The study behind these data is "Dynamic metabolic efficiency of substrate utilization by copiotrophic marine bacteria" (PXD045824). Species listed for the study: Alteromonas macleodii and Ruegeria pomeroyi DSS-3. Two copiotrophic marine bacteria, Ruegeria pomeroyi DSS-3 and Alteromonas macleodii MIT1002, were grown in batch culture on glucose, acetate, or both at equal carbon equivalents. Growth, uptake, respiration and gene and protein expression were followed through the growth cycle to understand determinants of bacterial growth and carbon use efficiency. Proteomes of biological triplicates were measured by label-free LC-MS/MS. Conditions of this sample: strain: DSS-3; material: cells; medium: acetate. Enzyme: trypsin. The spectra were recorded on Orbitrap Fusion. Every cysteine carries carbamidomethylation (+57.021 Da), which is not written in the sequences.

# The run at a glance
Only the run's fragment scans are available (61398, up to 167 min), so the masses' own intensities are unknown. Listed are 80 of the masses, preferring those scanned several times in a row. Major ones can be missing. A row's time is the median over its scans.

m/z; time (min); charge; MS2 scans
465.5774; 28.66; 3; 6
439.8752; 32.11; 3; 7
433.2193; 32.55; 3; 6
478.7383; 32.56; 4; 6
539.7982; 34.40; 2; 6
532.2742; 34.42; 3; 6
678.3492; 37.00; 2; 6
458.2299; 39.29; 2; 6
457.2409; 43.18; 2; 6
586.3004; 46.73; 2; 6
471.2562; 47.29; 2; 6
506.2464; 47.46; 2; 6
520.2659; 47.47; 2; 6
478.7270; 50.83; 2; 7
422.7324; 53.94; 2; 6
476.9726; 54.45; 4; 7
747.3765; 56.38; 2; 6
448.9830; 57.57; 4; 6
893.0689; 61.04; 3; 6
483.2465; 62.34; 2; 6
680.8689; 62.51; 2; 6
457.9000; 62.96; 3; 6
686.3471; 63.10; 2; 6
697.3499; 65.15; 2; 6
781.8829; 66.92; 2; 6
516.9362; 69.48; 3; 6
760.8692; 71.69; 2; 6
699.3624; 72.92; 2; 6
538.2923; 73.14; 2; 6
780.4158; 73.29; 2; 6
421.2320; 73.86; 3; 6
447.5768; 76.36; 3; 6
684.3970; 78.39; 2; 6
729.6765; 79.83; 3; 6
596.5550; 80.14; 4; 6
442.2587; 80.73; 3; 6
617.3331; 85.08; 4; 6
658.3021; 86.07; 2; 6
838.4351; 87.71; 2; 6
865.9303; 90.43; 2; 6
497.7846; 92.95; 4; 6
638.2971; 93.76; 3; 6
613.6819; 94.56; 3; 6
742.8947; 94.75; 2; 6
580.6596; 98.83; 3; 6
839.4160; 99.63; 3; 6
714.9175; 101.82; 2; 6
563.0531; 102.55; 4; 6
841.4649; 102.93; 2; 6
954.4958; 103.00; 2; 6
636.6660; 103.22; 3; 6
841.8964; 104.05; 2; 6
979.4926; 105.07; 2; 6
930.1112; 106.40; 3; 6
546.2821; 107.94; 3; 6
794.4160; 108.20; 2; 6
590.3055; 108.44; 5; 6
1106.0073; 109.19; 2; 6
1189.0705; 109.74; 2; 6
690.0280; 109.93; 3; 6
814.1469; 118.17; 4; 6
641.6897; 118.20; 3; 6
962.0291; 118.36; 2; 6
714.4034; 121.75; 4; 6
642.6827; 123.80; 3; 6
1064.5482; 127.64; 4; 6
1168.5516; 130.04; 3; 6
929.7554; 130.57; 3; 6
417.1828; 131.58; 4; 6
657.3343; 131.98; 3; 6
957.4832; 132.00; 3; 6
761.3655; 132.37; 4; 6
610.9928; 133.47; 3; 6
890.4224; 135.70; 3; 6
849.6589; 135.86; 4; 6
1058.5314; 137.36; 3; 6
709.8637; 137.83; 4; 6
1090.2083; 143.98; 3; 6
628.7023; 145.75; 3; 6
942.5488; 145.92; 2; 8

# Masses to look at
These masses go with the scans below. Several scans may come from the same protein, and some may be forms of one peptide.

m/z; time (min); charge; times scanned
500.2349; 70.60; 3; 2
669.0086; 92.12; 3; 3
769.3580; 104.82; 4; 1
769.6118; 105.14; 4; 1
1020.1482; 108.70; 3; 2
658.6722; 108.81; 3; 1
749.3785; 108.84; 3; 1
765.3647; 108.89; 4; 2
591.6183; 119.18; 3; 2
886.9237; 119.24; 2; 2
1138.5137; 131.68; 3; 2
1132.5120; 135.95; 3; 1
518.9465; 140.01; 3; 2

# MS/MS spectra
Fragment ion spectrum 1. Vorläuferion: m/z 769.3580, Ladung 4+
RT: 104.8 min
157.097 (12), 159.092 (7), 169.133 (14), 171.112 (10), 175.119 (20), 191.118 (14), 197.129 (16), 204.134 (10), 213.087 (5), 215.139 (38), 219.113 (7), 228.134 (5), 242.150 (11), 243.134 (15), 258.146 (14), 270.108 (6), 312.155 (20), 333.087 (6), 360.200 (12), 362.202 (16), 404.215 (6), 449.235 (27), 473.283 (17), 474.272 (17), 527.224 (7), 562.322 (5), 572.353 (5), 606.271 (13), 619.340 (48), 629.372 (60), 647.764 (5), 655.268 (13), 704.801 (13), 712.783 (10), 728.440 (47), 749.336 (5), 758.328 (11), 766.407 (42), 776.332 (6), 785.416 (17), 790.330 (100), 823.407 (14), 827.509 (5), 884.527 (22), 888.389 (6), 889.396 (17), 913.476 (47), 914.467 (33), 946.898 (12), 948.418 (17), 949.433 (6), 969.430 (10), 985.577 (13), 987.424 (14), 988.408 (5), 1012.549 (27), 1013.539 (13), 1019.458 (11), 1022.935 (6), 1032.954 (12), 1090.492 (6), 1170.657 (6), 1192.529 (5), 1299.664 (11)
Top hit: GVMPM(ox)HCSANHAVGNPVDTAVFFGLSGTGK
Posterior probability: 65%
Other candidates: GVM(ox)PMHCSANHAVGNPVDTAVFFGLSGTGK 25%
These differ only in where the modification sits.
Fragment annotation for the first candidate:
157.097 → b2
204.134 → y2
228.134 → int. AVG
258.146 → int. GLS
312.155 → int. PVD
362.202 → y4
449.235 → y5
527.224 → b15³⁺
562.322 → y6
619.340 → y7
655.268 → b12²⁺
704.801 → b13²⁺
766.407 → y8
790.330 → b15²⁺
888.389 → b17²⁺
913.476 → y9
987.424 → b19-H2O²⁺
1012.549 → y10
1022.935 → b20-H2O²⁺
1299.664 → y13
Likely interfering peptide: AFGCDVVETGVGQTGVVGVIQGR, 3+, precursor 769.06. Ions: y1 175.119, b2 219.113, y3 360.200, y4 473.283, y5 572.353, y6 629.372, y7 728.440, y8 827.509, y9 884.527, y10 985.577, y12 1170.657, b12 1192.529

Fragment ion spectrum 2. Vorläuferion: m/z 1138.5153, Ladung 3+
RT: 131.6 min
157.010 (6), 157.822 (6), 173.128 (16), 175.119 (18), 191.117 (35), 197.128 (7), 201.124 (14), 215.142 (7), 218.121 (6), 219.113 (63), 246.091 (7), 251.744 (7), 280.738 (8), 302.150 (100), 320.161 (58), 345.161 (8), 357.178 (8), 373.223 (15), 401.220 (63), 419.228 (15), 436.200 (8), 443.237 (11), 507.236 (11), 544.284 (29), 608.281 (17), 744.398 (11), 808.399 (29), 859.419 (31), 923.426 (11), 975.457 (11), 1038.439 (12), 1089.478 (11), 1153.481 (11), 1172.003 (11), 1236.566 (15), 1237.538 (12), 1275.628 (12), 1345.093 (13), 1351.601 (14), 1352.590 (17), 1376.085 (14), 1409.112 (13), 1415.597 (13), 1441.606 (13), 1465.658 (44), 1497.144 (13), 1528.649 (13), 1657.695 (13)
Top hit: FATVIENMVFDEETKELDFDDDSLTANM(ox)R isolated at M+2
Posterior probability: 99%
Other candidates: none
Fragment annotation:
173.128 → int. TV-CO
175.119 → y1
191.117 → a2
201.124 → int. TV
219.113 → b2
246.091 → int. NM
302.150 → b3-H2O
320.161 → b3
345.161 → int. NMV
357.178 → int. IEN
401.220 → b4-H2O
419.228 → b4
436.200 → y3
443.237 → y4-CH4SO
507.236 → y4
544.284 → y5-CH4SO
608.281 → y5
744.398 → y7-CH4SO
808.399 → y7
923.426 → y8
1038.439 → y9
1089.478 → y10-CH4SO
1153.481 → y10
1376.085 → y23²⁺
1497.144 → y25²⁺
1528.649 → y13
1657.695 → y14

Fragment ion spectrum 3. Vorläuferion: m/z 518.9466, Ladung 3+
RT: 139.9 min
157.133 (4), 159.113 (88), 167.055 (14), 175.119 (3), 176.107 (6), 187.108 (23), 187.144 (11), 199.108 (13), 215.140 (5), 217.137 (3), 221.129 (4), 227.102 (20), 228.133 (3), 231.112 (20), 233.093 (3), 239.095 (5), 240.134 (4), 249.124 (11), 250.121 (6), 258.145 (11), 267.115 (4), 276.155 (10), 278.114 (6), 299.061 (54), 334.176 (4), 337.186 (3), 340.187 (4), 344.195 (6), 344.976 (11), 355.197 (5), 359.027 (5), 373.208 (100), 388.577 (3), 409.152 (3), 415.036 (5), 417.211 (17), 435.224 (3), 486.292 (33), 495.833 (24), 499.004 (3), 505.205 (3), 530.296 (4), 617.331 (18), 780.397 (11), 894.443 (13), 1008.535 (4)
Top hit: SVFTLLNYMLPEK
Posterior probability: 99%
Other candidates: none
Fragment annotation:
159.113 → a2
187.108 → b2
187.144 → int. TL-CO
199.108 → int. PE-CO
215.140 → int. TL
221.129 → int. FT-CO
227.102 → int. PE
228.133 → int. LN
231.112 → int. FT-H2O
249.124 → int. FT
250.121 → int. NY-CO
258.145 → y2-H2O
276.155 → y2
278.114 → int. NY
334.176 → b3
340.187 → int. LPE
355.197 → y3-H2O
373.208 → y3
409.152 → int. NYM
417.211 → b4-H2O
435.224 → b4
486.292 → y4
530.296 → b5-H2O
617.331 → y5
780.397 → y6
894.443 → y7

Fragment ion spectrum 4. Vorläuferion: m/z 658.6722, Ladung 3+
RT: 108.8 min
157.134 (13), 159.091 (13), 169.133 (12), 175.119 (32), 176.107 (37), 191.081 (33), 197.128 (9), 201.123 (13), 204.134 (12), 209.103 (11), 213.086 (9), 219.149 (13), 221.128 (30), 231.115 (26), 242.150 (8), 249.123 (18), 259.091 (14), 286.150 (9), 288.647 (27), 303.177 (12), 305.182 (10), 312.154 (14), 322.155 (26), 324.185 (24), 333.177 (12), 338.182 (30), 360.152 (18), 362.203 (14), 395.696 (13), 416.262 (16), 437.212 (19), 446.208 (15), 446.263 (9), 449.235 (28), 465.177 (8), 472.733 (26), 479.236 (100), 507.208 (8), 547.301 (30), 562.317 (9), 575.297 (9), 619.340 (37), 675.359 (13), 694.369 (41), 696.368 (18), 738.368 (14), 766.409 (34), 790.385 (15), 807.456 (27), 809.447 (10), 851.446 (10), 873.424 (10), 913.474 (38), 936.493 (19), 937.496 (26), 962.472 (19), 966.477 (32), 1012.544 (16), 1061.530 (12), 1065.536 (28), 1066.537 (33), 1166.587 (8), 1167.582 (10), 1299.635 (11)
Top hit: HAVGNPVDTAVFFGLSGTGK
Posterior probability: 99%
Other candidates: none
Fragment annotation:
169.133 → int. PV-CO
197.128 → int. PV
201.123 → int. LS
204.134 → y2
209.103 → b2
231.115 → b5-H2O²⁺
288.647 → b6²⁺
305.182 → y3
312.154 → int. PVD
338.182 → b7²⁺
362.203 → y4
395.696 → b8²⁺
437.212 → b9-H2O²⁺
449.235 → y5
472.733 → b10-H2O²⁺
479.236 → b5
562.317 → y6
619.340 → y7
675.359 → b7
766.409 → y8
790.385 → b8
873.424 → b9-H2O
913.474 → y9
962.472 → b10
1012.544 → y10
1061.530 → b11

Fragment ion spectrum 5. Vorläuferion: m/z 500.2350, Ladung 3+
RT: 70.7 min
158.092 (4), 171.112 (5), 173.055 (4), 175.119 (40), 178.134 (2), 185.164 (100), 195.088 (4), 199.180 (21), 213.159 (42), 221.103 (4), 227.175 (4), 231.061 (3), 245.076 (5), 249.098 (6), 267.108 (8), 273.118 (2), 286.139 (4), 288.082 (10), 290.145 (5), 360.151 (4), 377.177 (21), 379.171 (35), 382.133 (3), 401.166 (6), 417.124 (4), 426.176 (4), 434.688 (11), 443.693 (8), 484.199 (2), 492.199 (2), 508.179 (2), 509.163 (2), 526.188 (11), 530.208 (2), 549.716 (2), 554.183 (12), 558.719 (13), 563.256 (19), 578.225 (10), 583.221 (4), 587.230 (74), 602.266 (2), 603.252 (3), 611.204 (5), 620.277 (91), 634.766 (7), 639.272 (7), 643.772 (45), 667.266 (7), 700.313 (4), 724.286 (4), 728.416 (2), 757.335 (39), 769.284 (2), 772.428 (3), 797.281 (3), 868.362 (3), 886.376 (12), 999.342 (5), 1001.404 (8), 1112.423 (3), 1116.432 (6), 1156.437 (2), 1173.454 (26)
Top hit: VLIGDDEHGWSDR
Posterior probability: 99%
Other candidates: none
Fragment annotation:
158.092 → y1-NH3
171.112 → int. IG
173.055 → int. GD
175.119 → y1
185.164 → a2
195.088 → int. HG
199.180 → int. LI-CO
213.159 → b2
227.175 → int. LI
231.061 → int. DD
245.076 → int. DE
249.098 → int. EH-H2O
267.108 → int. EH
273.118 → y2-NH3
286.139 → int. IGD
288.082 → int. GDD
290.145 → y2
360.151 → y3-NH3
377.177 → y3
379.171 → y6²⁺
382.133 → int. DEH
401.166 → int. IGDD
417.124 → int. GDDE
434.688 → y7-H2O²⁺
443.693 → y7²⁺
492.199 → y8-H2O²⁺
549.716 → y9-H2O²⁺
558.719 → y9²⁺
563.256 → y4
578.225 → y10-H2O²⁺
587.230 → y10²⁺
602.266 → y5-H2O
603.252 → y5-NH3
620.277 → y5
634.766 → y11-H2O²⁺
643.772 → y11²⁺
700.313 → y12²⁺
757.335 → y6
868.362 → y7-H2O
886.376 → y7
1001.404 → y8
1116.432 → y9
1156.437 → y10-NH3
1173.454 → y10

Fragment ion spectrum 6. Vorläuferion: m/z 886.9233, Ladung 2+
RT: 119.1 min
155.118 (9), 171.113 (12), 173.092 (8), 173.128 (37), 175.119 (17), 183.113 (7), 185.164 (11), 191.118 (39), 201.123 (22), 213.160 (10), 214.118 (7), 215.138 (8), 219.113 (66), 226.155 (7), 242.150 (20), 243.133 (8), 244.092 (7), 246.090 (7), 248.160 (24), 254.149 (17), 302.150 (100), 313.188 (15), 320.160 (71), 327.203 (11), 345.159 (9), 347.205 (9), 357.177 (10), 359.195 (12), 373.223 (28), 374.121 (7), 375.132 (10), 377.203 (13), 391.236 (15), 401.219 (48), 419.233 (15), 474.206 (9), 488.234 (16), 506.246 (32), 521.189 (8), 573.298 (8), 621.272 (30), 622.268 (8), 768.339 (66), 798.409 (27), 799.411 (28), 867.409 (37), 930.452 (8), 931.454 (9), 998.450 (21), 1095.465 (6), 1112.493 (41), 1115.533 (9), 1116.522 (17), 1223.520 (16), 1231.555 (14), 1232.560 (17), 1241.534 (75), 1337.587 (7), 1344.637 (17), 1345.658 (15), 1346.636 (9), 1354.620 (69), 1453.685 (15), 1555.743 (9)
Top hit: FATVIENMVFDEETK
Posterior probability: 99%
Other candidates: none
Fragment annotation:
173.092 → int. AT
173.128 → int. TV-CO
183.113 → int. TV-H2O
185.164 → int. VI-CO
191.118 → a2
201.123 → int. TV
213.160 → int. VI
215.138 → int. IE-CO
219.113 → b2
243.133 → int. IE
244.092 → int. EN
246.090 → int. NM
248.160 → y2
302.150 → b3-H2O
320.160 → b3
345.159 → int. NMV
357.177 → int. IEN
359.195 → y3-H2O
374.121 → int. DEE
375.132 → int. ENM
377.203 → y3
391.236 → a4
401.219 → b4-H2O
419.233 → b4
488.234 → y4-H2O
506.246 → y4
521.189 → int. FDEE
621.272 → y5
768.339 → y6
867.409 → y7
998.450 → y8
1095.465 → y9-NH3
1112.493 → y9
1223.520 → y10-H2O
1241.534 → y10
1337.587 → y11-NH3
1354.620 → y11
1453.685 → y12

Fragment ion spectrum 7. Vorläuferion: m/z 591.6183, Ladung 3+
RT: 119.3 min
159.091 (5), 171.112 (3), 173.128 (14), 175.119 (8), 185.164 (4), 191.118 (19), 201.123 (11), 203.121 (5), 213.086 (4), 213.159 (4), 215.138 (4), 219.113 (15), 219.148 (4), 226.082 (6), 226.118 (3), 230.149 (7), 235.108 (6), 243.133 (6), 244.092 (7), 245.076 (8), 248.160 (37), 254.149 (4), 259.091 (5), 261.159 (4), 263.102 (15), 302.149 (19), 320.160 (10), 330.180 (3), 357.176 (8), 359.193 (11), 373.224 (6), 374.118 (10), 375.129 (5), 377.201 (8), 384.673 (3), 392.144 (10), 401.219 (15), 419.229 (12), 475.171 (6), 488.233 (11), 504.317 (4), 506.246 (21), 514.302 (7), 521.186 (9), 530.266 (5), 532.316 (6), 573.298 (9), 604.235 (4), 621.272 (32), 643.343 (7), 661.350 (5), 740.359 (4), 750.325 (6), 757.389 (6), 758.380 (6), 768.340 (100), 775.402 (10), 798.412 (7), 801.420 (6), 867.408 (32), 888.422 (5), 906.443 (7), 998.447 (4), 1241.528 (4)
Same neutral mass as scan 6, at another charge and at about the same time. Recurring here: scan 6's y2, y3, y4, y5, y6, y7, y8 and y10.
Top hit: FATVIENMVFDEETK
Posterior probability: 99%
Other candidates: none
Fragment annotation:
173.128 → int. TV-CO
185.164 → int. VI-CO
191.118 → a2
201.123 → int. TV
213.159 → int. VI
215.138 → int. IE-CO
219.113 → b2
226.082 → int. EN-H2O
230.149 → y2-H2O
235.108 → int. FD-CO
243.133 → int. IE
244.092 → int. EN
245.076 → int. DE
248.160 → y2
259.091 → int. EE
263.102 → int. FD
302.149 → b3-H2O
320.160 → b3
357.176 → int. IEN
359.193 → y3-H2O
374.118 → int. DEE
377.201 → y3
384.673 → y6²⁺
392.144 → int. FDE
401.219 → b4-H2O
419.229 → b4
488.233 → y4-H2O
504.317 → a5
506.246 → y4
514.302 → b5-H2O
521.186 → int. FDEE
532.316 → b5
621.272 → y5
643.343 → b6-H2O
661.350 → b6
750.325 → y6-H2O
757.389 → b7-H2O
768.340 → y6
775.402 → b7
867.408 → y7
888.422 → b8-H2O
906.443 → b8
998.447 → y8
1241.528 → y10

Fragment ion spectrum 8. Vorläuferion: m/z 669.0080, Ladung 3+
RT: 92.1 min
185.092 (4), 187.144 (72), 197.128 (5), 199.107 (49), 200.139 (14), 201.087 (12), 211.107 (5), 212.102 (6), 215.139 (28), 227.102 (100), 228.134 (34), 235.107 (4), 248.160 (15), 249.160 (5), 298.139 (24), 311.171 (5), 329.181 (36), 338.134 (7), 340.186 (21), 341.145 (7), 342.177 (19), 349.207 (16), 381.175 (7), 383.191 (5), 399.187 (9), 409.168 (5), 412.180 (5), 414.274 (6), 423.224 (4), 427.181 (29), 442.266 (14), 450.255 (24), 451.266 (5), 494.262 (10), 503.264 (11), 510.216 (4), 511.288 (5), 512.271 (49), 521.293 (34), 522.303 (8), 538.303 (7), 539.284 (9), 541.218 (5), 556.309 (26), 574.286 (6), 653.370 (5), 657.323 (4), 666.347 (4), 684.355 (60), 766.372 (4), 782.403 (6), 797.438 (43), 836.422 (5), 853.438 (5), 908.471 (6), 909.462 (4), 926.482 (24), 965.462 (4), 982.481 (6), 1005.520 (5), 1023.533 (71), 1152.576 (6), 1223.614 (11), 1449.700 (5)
Top hit: TINLNPEAEPEIYATTTK
Posterior probability: 99%
Other candidates: none
Fragment annotation:
187.144 → a2
197.128 → b2-H2O
199.107 → int. PE-CO
200.139 → int. IN-CO
201.087 → int. EA
212.102 → int. NP
215.139 → b2
227.102 → int. PE
228.134 → int. IN
235.107 → int. YA
248.160 → y2
298.139 → int. PEA
311.171 → b3-H2O
329.181 → b3
340.186 → int. PEI
341.145 → int. NPE
342.177 → int. NLN
349.207 → y3
412.180 → int. NPEA
427.181 → int. PEAE
442.266 → b4
450.255 → y4
503.264 → y9-H2O²⁺
512.271 → y9²⁺
521.293 → y5
538.303 → b5-H2O
539.284 → b5-NH3
556.309 → b5
574.286 → int. PEIYA
666.347 → y6-H2O
684.355 → y6
782.403 → b7
797.438 → y7
853.438 → b8
908.471 → y8-H2O
909.462 → y8-NH3
926.482 → y8
965.462 → b9-NH3
982.481 → b9
1005.520 → y9-H2O
1023.533 → y9
1152.576 → y10
1223.614 → y11
1449.700 → y13

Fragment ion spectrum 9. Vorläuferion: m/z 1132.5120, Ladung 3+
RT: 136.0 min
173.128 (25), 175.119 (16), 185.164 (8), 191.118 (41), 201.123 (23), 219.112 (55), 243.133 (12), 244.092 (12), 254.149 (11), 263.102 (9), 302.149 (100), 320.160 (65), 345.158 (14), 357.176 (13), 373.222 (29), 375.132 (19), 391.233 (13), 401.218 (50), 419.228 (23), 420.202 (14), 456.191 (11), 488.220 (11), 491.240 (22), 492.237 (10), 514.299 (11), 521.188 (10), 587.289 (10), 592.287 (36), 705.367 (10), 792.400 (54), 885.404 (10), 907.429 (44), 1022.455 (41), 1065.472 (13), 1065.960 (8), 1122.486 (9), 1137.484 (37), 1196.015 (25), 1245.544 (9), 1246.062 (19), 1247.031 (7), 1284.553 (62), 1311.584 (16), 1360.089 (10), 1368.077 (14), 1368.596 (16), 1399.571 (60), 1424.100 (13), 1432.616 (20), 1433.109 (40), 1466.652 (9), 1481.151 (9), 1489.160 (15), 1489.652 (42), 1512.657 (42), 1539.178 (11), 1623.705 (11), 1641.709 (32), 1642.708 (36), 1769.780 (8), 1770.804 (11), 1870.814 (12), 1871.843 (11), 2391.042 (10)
Relative to scan 7, this peptide measures about 1622.68 Da heavier. The peaks in common include that scan's b2, b3 and b4. Shifted by that mass, divided by the ion's charge: that scan's y6 to 2391.042 (y20 here), y6²⁺ to 1196.015 (y20²⁺ here).
Top hit: FATVIENMVFDEETKELDFDDDSLTANMR
Posterior probability: 99%
Other candidates: none
Fragment annotation:
173.128 → int. TV-CO
175.119 → y1
191.118 → a2
201.123 → int. TV
219.112 → b2
243.133 → int. IE
244.092 → int. EN
263.102 → int. FD
302.149 → b3-H2O
320.160 → b3
345.158 → int. NMV
357.176 → int. IEN
375.132 → int. ENM
391.233 → a4
401.218 → b4-H2O
419.228 → b4
420.202 → y3
488.220 → int. IENM
491.240 → y4
514.299 → b5-H2O
521.188 → int. FDEE
592.287 → y5
705.367 → y6
792.400 → y7
885.404 → y15²⁺
907.429 → y8
1022.455 → y9
1122.486 → y19²⁺
1137.484 → y10
1196.015 → y20²⁺
1245.544 → y21²⁺
1284.553 → y11
1368.077 → y23²⁺
1399.571 → y12
1424.100 → y24-NH3²⁺
1432.616 → y24²⁺
1433.109 → y24²⁺ M+1
1489.160 → y25²⁺
1489.652 → y25²⁺ M+1
1512.657 → y13
1623.705 → y14-H2O
1641.709 → y14
1642.708 → y14 M+1
1769.780 → y15
2391.042 → y20

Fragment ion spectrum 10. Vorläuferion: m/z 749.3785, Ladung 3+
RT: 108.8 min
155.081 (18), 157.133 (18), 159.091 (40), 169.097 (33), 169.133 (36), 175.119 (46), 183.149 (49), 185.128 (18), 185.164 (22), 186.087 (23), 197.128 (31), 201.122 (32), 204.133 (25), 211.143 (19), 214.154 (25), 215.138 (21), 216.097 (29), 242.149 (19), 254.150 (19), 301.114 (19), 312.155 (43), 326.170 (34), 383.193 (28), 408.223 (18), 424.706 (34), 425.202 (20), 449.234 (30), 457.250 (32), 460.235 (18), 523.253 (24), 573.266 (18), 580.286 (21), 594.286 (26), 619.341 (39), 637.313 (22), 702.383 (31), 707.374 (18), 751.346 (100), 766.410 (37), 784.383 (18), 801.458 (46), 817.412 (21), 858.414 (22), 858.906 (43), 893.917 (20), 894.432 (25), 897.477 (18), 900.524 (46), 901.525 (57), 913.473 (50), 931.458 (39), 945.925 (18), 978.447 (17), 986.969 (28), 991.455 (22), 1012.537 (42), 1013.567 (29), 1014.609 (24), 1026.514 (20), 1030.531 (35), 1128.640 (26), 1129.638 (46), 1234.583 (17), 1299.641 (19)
Against scan 4, the neutral mass is about 272.12 Da heavier. Shared peaks include that scan's y2, y5, y7, y8, y9 and y10. Shifted by that mass, divided by the ion's charge: that scan's b5 to 751.346 (b8 here), b6²⁺ to 424.706 (b9²⁺ here), b10 to 1234.583 (b13 here).
Top hit: SANHAVGNPVDTAVFFGLSGTGK
Posterior probability: 99%
Other candidates: none
Fragment annotation:
204.133 → y2
216.097 → int. GTG
312.155 → int. PVD
424.706 → b9²⁺
449.234 → y5
457.250 → y9²⁺
573.266 → b12-H2O²⁺
580.286 → b6
619.341 → y7
637.313 → b7
751.346 → b8
766.410 → y8
913.473 → y9
1012.537 → y10
1234.583 → b13
1299.641 → y13

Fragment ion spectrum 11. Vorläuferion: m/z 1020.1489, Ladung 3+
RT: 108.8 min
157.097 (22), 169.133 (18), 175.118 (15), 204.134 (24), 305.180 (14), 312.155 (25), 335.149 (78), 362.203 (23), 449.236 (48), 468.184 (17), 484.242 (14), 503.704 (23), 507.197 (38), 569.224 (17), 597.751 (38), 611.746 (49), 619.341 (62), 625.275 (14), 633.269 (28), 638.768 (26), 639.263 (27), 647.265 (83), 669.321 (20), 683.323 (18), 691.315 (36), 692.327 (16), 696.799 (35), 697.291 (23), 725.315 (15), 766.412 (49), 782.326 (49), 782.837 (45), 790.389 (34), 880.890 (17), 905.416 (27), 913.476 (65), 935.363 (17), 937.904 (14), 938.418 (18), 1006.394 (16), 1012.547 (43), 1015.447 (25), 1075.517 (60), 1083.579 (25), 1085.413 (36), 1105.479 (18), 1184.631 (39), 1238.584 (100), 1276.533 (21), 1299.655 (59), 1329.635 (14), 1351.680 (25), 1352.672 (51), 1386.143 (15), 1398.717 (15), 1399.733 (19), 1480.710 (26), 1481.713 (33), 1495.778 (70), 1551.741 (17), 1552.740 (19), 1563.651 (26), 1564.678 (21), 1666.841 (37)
Compared with scan 10, this peptide measures about 812.31 Da heavier. Shared peaks include scan 10's y2, y5, y7, y8, y9, y10 and y13. Shifted by that mass: that scan's b8 to 1563.651 (b15 here).
Top hit: GVMPMHCSANHAVGNPVDTAVFFGLSGTGK
Posterior probability: 99%
Other candidates: none
Fragment annotation:
157.097 → b2
204.134 → y2
305.180 → y3
312.155 → int. PVD
362.203 → y4
449.236 → y5
484.242 → int. PVDTA
611.746 → b11²⁺
619.341 → y7
647.265 → b12²⁺
696.799 → b13²⁺
725.315 → b14²⁺
766.412 → y8
782.326 → b15²⁺
913.476 → y9
937.904 → b18²⁺
1012.547 → y10
1015.447 → b20-NH3²⁺
1083.579 → y11
1085.413 → b10
1184.631 → y12
1299.655 → y13
1386.143 → y27²⁺
1398.717 → y14
1495.778 → y15
1563.651 → b15
1666.841 → y17

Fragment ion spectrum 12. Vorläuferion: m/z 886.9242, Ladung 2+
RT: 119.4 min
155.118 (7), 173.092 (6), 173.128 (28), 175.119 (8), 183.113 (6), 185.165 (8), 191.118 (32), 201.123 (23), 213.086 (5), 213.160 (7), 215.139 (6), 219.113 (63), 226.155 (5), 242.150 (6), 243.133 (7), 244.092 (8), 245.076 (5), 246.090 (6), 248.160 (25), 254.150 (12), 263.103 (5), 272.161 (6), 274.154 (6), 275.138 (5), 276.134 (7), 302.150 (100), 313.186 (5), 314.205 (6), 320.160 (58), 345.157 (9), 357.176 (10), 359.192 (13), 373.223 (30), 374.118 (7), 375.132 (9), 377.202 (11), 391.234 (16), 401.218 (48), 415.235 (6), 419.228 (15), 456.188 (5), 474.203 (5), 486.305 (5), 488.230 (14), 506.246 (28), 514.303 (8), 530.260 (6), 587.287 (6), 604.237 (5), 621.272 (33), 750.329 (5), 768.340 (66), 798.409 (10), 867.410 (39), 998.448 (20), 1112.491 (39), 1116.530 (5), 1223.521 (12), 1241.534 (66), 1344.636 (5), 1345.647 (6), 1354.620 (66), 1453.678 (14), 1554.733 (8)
Same neutral mass as scan 7, in a different charge state and at about the same time. Recurring here: that scan's y2, y3, y4, y5, y6, y7, y8 and y10.
Top hit: FATVIENMVFDEETK
Posterior probability: 99%
Other candidates: none
Fragment annotation:
173.092 → int. AT
173.128 → int. TV-CO
183.113 → int. TV-H2O
185.165 → int. VI-CO
191.118 → a2
201.123 → int. TV
213.160 → int. VI
215.139 → int. IE-CO
219.113 → b2
243.133 → int. IE
244.092 → int. EN
245.076 → int. DE
246.090 → int. NM
248.160 → y2
254.150 → int. ATV-H2O
263.103 → int. FD
272.161 → int. ATV
302.150 → b3-H2O
314.205 → int. TVI
320.160 → b3
345.157 → int. NMV
357.176 → int. IEN
359.192 → y3-H2O
374.118 → int. DEE
375.132 → int. ENM
377.202 → y3
391.234 → a4
401.218 → b4-H2O
419.228 → b4
474.203 → int. ENMV
488.230 → y4-H2O
506.246 → y4
514.303 → b5-H2O
621.272 → y5
750.329 → y6-H2O
768.340 → y6
867.410 → y7
998.448 → y8
1112.491 → y9
1223.521 → y10-H2O
1241.534 → y10
1354.620 → y11
1453.678 → y12
1554.733 → y13

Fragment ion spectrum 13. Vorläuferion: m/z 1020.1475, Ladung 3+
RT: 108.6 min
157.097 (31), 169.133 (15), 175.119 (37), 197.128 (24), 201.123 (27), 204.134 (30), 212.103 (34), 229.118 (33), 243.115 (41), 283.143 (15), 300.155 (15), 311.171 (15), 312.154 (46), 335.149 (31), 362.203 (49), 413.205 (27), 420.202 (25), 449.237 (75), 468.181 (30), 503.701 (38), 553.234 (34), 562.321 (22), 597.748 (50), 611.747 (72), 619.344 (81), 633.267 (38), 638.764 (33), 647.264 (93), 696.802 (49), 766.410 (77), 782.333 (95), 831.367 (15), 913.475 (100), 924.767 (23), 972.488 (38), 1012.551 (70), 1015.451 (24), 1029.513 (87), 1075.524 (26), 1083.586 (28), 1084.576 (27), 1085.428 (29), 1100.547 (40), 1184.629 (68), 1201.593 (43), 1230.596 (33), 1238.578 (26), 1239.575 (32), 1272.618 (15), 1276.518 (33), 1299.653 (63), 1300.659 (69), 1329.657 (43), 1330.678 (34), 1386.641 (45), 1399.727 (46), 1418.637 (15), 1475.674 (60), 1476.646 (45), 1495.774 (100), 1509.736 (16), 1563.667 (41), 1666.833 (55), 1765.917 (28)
The same precursor as scan 11 and at about the same time. Shared peaks include scan 11's y8, y9, y10, y11, y12, y13, y15 and y17.
Top hit: GVMPMHCSANHAVGNPVDTAVFFGLSGTGK
Posterior probability: 99%
Other candidates: none
Fragment annotation:
157.097 → b2
169.133 → int. PV-CO
197.128 → int. PV
201.123 → int. LS
204.134 → y2
212.103 → int. NP
311.171 → int. NPV
312.154 → int. PVD
362.203 → y4
413.205 → int. PVDT
449.237 → y5
562.321 → y6
611.747 → b11²⁺
619.344 → y7
638.764 → b12-NH3²⁺
647.264 → b12²⁺
696.802 → b13²⁺
766.410 → y8
782.333 → b15²⁺
913.475 → y9
1012.551 → y10
1015.451 → b20-NH3²⁺
1083.586 → y11
1085.428 → b10
1184.629 → y12
1276.518 → b12-NH3
1299.653 → y13
1300.659 → y13 M+1
1495.774 → y15
1563.667 → b15
1666.833 → y17
1765.917 → y18
Likely interfering peptide: DISTFGGCTAGPAAALENMR, 2+, precursor 1019.97. Ions: y1 175.119, b2 229.118, y3 420.202, y9 972.488, y10 1029.513, y11 1100.547, y12 1201.593, y15 1475.674

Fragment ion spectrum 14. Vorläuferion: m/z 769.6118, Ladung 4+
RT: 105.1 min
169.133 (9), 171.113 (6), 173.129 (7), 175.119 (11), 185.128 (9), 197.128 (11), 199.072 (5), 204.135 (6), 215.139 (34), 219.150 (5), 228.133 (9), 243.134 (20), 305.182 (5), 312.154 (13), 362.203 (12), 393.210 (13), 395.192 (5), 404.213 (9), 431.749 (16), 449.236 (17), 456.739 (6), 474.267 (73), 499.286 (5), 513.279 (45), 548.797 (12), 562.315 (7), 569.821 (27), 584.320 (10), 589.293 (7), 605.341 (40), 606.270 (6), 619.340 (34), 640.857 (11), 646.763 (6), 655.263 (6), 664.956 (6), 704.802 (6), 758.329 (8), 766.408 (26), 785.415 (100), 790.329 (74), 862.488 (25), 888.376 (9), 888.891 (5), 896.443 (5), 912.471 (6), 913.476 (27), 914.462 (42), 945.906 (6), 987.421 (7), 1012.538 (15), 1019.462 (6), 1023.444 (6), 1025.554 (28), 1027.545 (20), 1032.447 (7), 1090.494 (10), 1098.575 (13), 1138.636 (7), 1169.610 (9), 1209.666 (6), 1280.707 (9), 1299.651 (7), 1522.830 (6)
Top hit: GVMPM(ox)HCSANHAVGNPVDTAVFFGLSGTGK isolated at M+1
Posterior probability: 55%
Other candidates: GVM(ox)PMHCSANHAVGNPVDTAVFFGLSGTGK isolated at M+1 35%
These differ only in where the modification sits.
Fragment annotation for the first candidate:
204.135 → y2
228.133 → int. AVG
305.182 → y3
312.154 → int. PVD
362.203 → y4
449.236 → y5
562.315 → y6
619.340 → y7
655.263 → b12²⁺
704.802 → b13²⁺
766.408 → y8
790.329 → b15²⁺
888.376 → b17²⁺
896.443 → y9-NH3
913.476 → y9
945.906 → b18²⁺
987.421 → b19-H2O²⁺
1012.538 → y10
1023.444 → b20-NH3²⁺
1299.651 → y13

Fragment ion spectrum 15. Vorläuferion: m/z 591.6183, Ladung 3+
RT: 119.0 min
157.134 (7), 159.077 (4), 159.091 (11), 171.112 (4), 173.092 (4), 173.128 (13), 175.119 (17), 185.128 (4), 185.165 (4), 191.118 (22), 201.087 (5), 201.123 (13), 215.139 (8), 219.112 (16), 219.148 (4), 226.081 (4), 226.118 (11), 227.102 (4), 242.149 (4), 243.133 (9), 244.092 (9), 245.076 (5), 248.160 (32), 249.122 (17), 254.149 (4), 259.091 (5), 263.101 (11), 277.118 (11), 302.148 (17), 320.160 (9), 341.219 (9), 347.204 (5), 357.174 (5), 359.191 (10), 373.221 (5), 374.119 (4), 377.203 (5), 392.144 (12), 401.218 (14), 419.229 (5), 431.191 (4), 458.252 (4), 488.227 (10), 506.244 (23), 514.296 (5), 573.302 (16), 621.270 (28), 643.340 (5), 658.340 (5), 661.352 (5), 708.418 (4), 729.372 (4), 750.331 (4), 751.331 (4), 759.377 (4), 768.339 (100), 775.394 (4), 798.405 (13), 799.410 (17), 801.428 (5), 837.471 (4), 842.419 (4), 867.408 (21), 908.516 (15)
The same precursor as scan 7 and at about the same time. Shared peaks include that scan's b6, b7, y2, y3, y4, y5, y6 and y7.
Top hit: FATVIENMVFDEETK
Posterior probability: 99%
Other candidates: none
Fragment annotation:
173.092 → int. AT
173.128 → int. TV-CO
191.118 → a2
201.123 → int. TV
215.139 → int. IE-CO
219.112 → b2
226.081 → int. EN-H2O
243.133 → int. IE
244.092 → int. EN
245.076 → int. DE
248.160 → y2
259.091 → int. EE
263.101 → int. FD
302.148 → b3-H2O
320.160 → b3
357.174 → int. IEN
359.191 → y3-H2O
374.119 → int. DEE
377.203 → y3
392.144 → int. FDE
401.218 → b4-H2O
419.229 → b4
506.244 → y4
514.296 → b5-H2O
621.270 → y5
643.340 → b6-H2O
661.352 → b6
750.331 → y6-H2O
768.339 → y6
775.394 → b7
867.408 → y7

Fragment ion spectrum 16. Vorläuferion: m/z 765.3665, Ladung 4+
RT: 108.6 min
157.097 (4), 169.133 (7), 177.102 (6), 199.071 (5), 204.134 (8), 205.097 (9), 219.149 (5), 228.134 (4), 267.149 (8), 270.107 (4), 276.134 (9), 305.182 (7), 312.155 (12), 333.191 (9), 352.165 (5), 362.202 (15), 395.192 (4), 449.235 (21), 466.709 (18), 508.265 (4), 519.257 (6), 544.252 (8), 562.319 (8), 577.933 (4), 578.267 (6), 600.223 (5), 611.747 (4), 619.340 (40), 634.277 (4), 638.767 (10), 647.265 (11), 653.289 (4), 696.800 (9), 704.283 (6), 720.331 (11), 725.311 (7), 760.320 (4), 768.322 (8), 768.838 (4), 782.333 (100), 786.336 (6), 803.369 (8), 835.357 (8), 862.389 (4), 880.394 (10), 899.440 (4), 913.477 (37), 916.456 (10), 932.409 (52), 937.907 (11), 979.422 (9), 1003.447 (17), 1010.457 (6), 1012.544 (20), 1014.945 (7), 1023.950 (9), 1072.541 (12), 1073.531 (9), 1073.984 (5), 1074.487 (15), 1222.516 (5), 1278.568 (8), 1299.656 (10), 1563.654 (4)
The same neutral mass as scan 11, at another charge and at about the same time. Shared peaks include that scan's y2, y3, y4, y5, y7, y9, y10 and y13.
Top hit: GVMPMHCSANHAVGNPVDTAVFFGLSGTGK
Posterior probability: 99%
Other candidates: none
Fragment annotation:
157.097 → b2
177.102 → int. FG-CO
204.134 → y2
205.097 → int. FG
305.182 → y3
312.155 → int. PVD
352.165 → int. FFG
362.202 → y4
449.235 → y5
562.319 → y6
611.747 → b11²⁺
619.340 → y7
647.265 → b12²⁺
653.289 → b6
696.800 → b13²⁺
725.311 → b14²⁺
782.333 → b15²⁺
880.394 → b17²⁺
913.477 → y9
937.907 → b18²⁺
979.422 → b19-H2O²⁺
1012.544 → y10
1014.945 → b20-H2O²⁺
1023.950 → b20²⁺
1299.656 → y13
1563.654 → b15
Likely interfering peptide: LNCGVTTGLVGFAAPDSNGEWK, 3+, precursor 765.03. Ions: b2 228.134, y2 333.191, y4 519.257, b5 544.252, y6 720.331, b8 803.369, y7 835.357, b9 916.456, y8 932.409, y9 1003.447, b11 1072.541, y10 1074.487, y12 1278.568

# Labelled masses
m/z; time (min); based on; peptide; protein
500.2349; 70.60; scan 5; VLIGDDEHGWSDR; pckA
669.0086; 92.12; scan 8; TINLNPEAEPEIYATTTK; pckA
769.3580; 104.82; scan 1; GVMPM(ox)HCSANHAVGNPVDTAVFFGLSGTGK (site uncertain); pckA
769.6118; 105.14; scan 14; GVMPM(ox)HCSANHAVGNPVDTAVFFGLSGTGK isolated at M+1 (site uncertain); pckA
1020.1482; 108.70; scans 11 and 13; GVMPMHCSANHAVGNPVDTAVFFGLSGTGK; pckA
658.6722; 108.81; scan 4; HAVGNPVDTAVFFGLSGTGK; pckA
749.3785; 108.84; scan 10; SANHAVGNPVDTAVFFGLSGTGK; pckA
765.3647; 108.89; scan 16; GVMPMHCSANHAVGNPVDTAVFFGLSGTGK; pckA
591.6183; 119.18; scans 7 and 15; FATVIENMVFDEETK; pckA
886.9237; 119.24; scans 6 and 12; FATVIENMVFDEETK; pckA
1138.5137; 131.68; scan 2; FATVIENMVFDEETKELDFDDDSLTANM(ox)R isolated at M+2; pckA
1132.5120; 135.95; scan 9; FATVIENMVFDEETKELDFDDDSLTANMR; pckA
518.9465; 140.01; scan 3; SVFTLLNYMLPEK; pckA

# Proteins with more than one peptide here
- Scans 1, 2, 3, 4, 5, 6, 7, 8, 9, 10, 11, 12, 13, 14, 15 and 16: 8 peptides of Phosphoenolpyruvate carboxykinase (ATP) (pckA, Q5LVJ2). These scans cover residues 201-243, 253-265 and 278-324 of its 532 residues.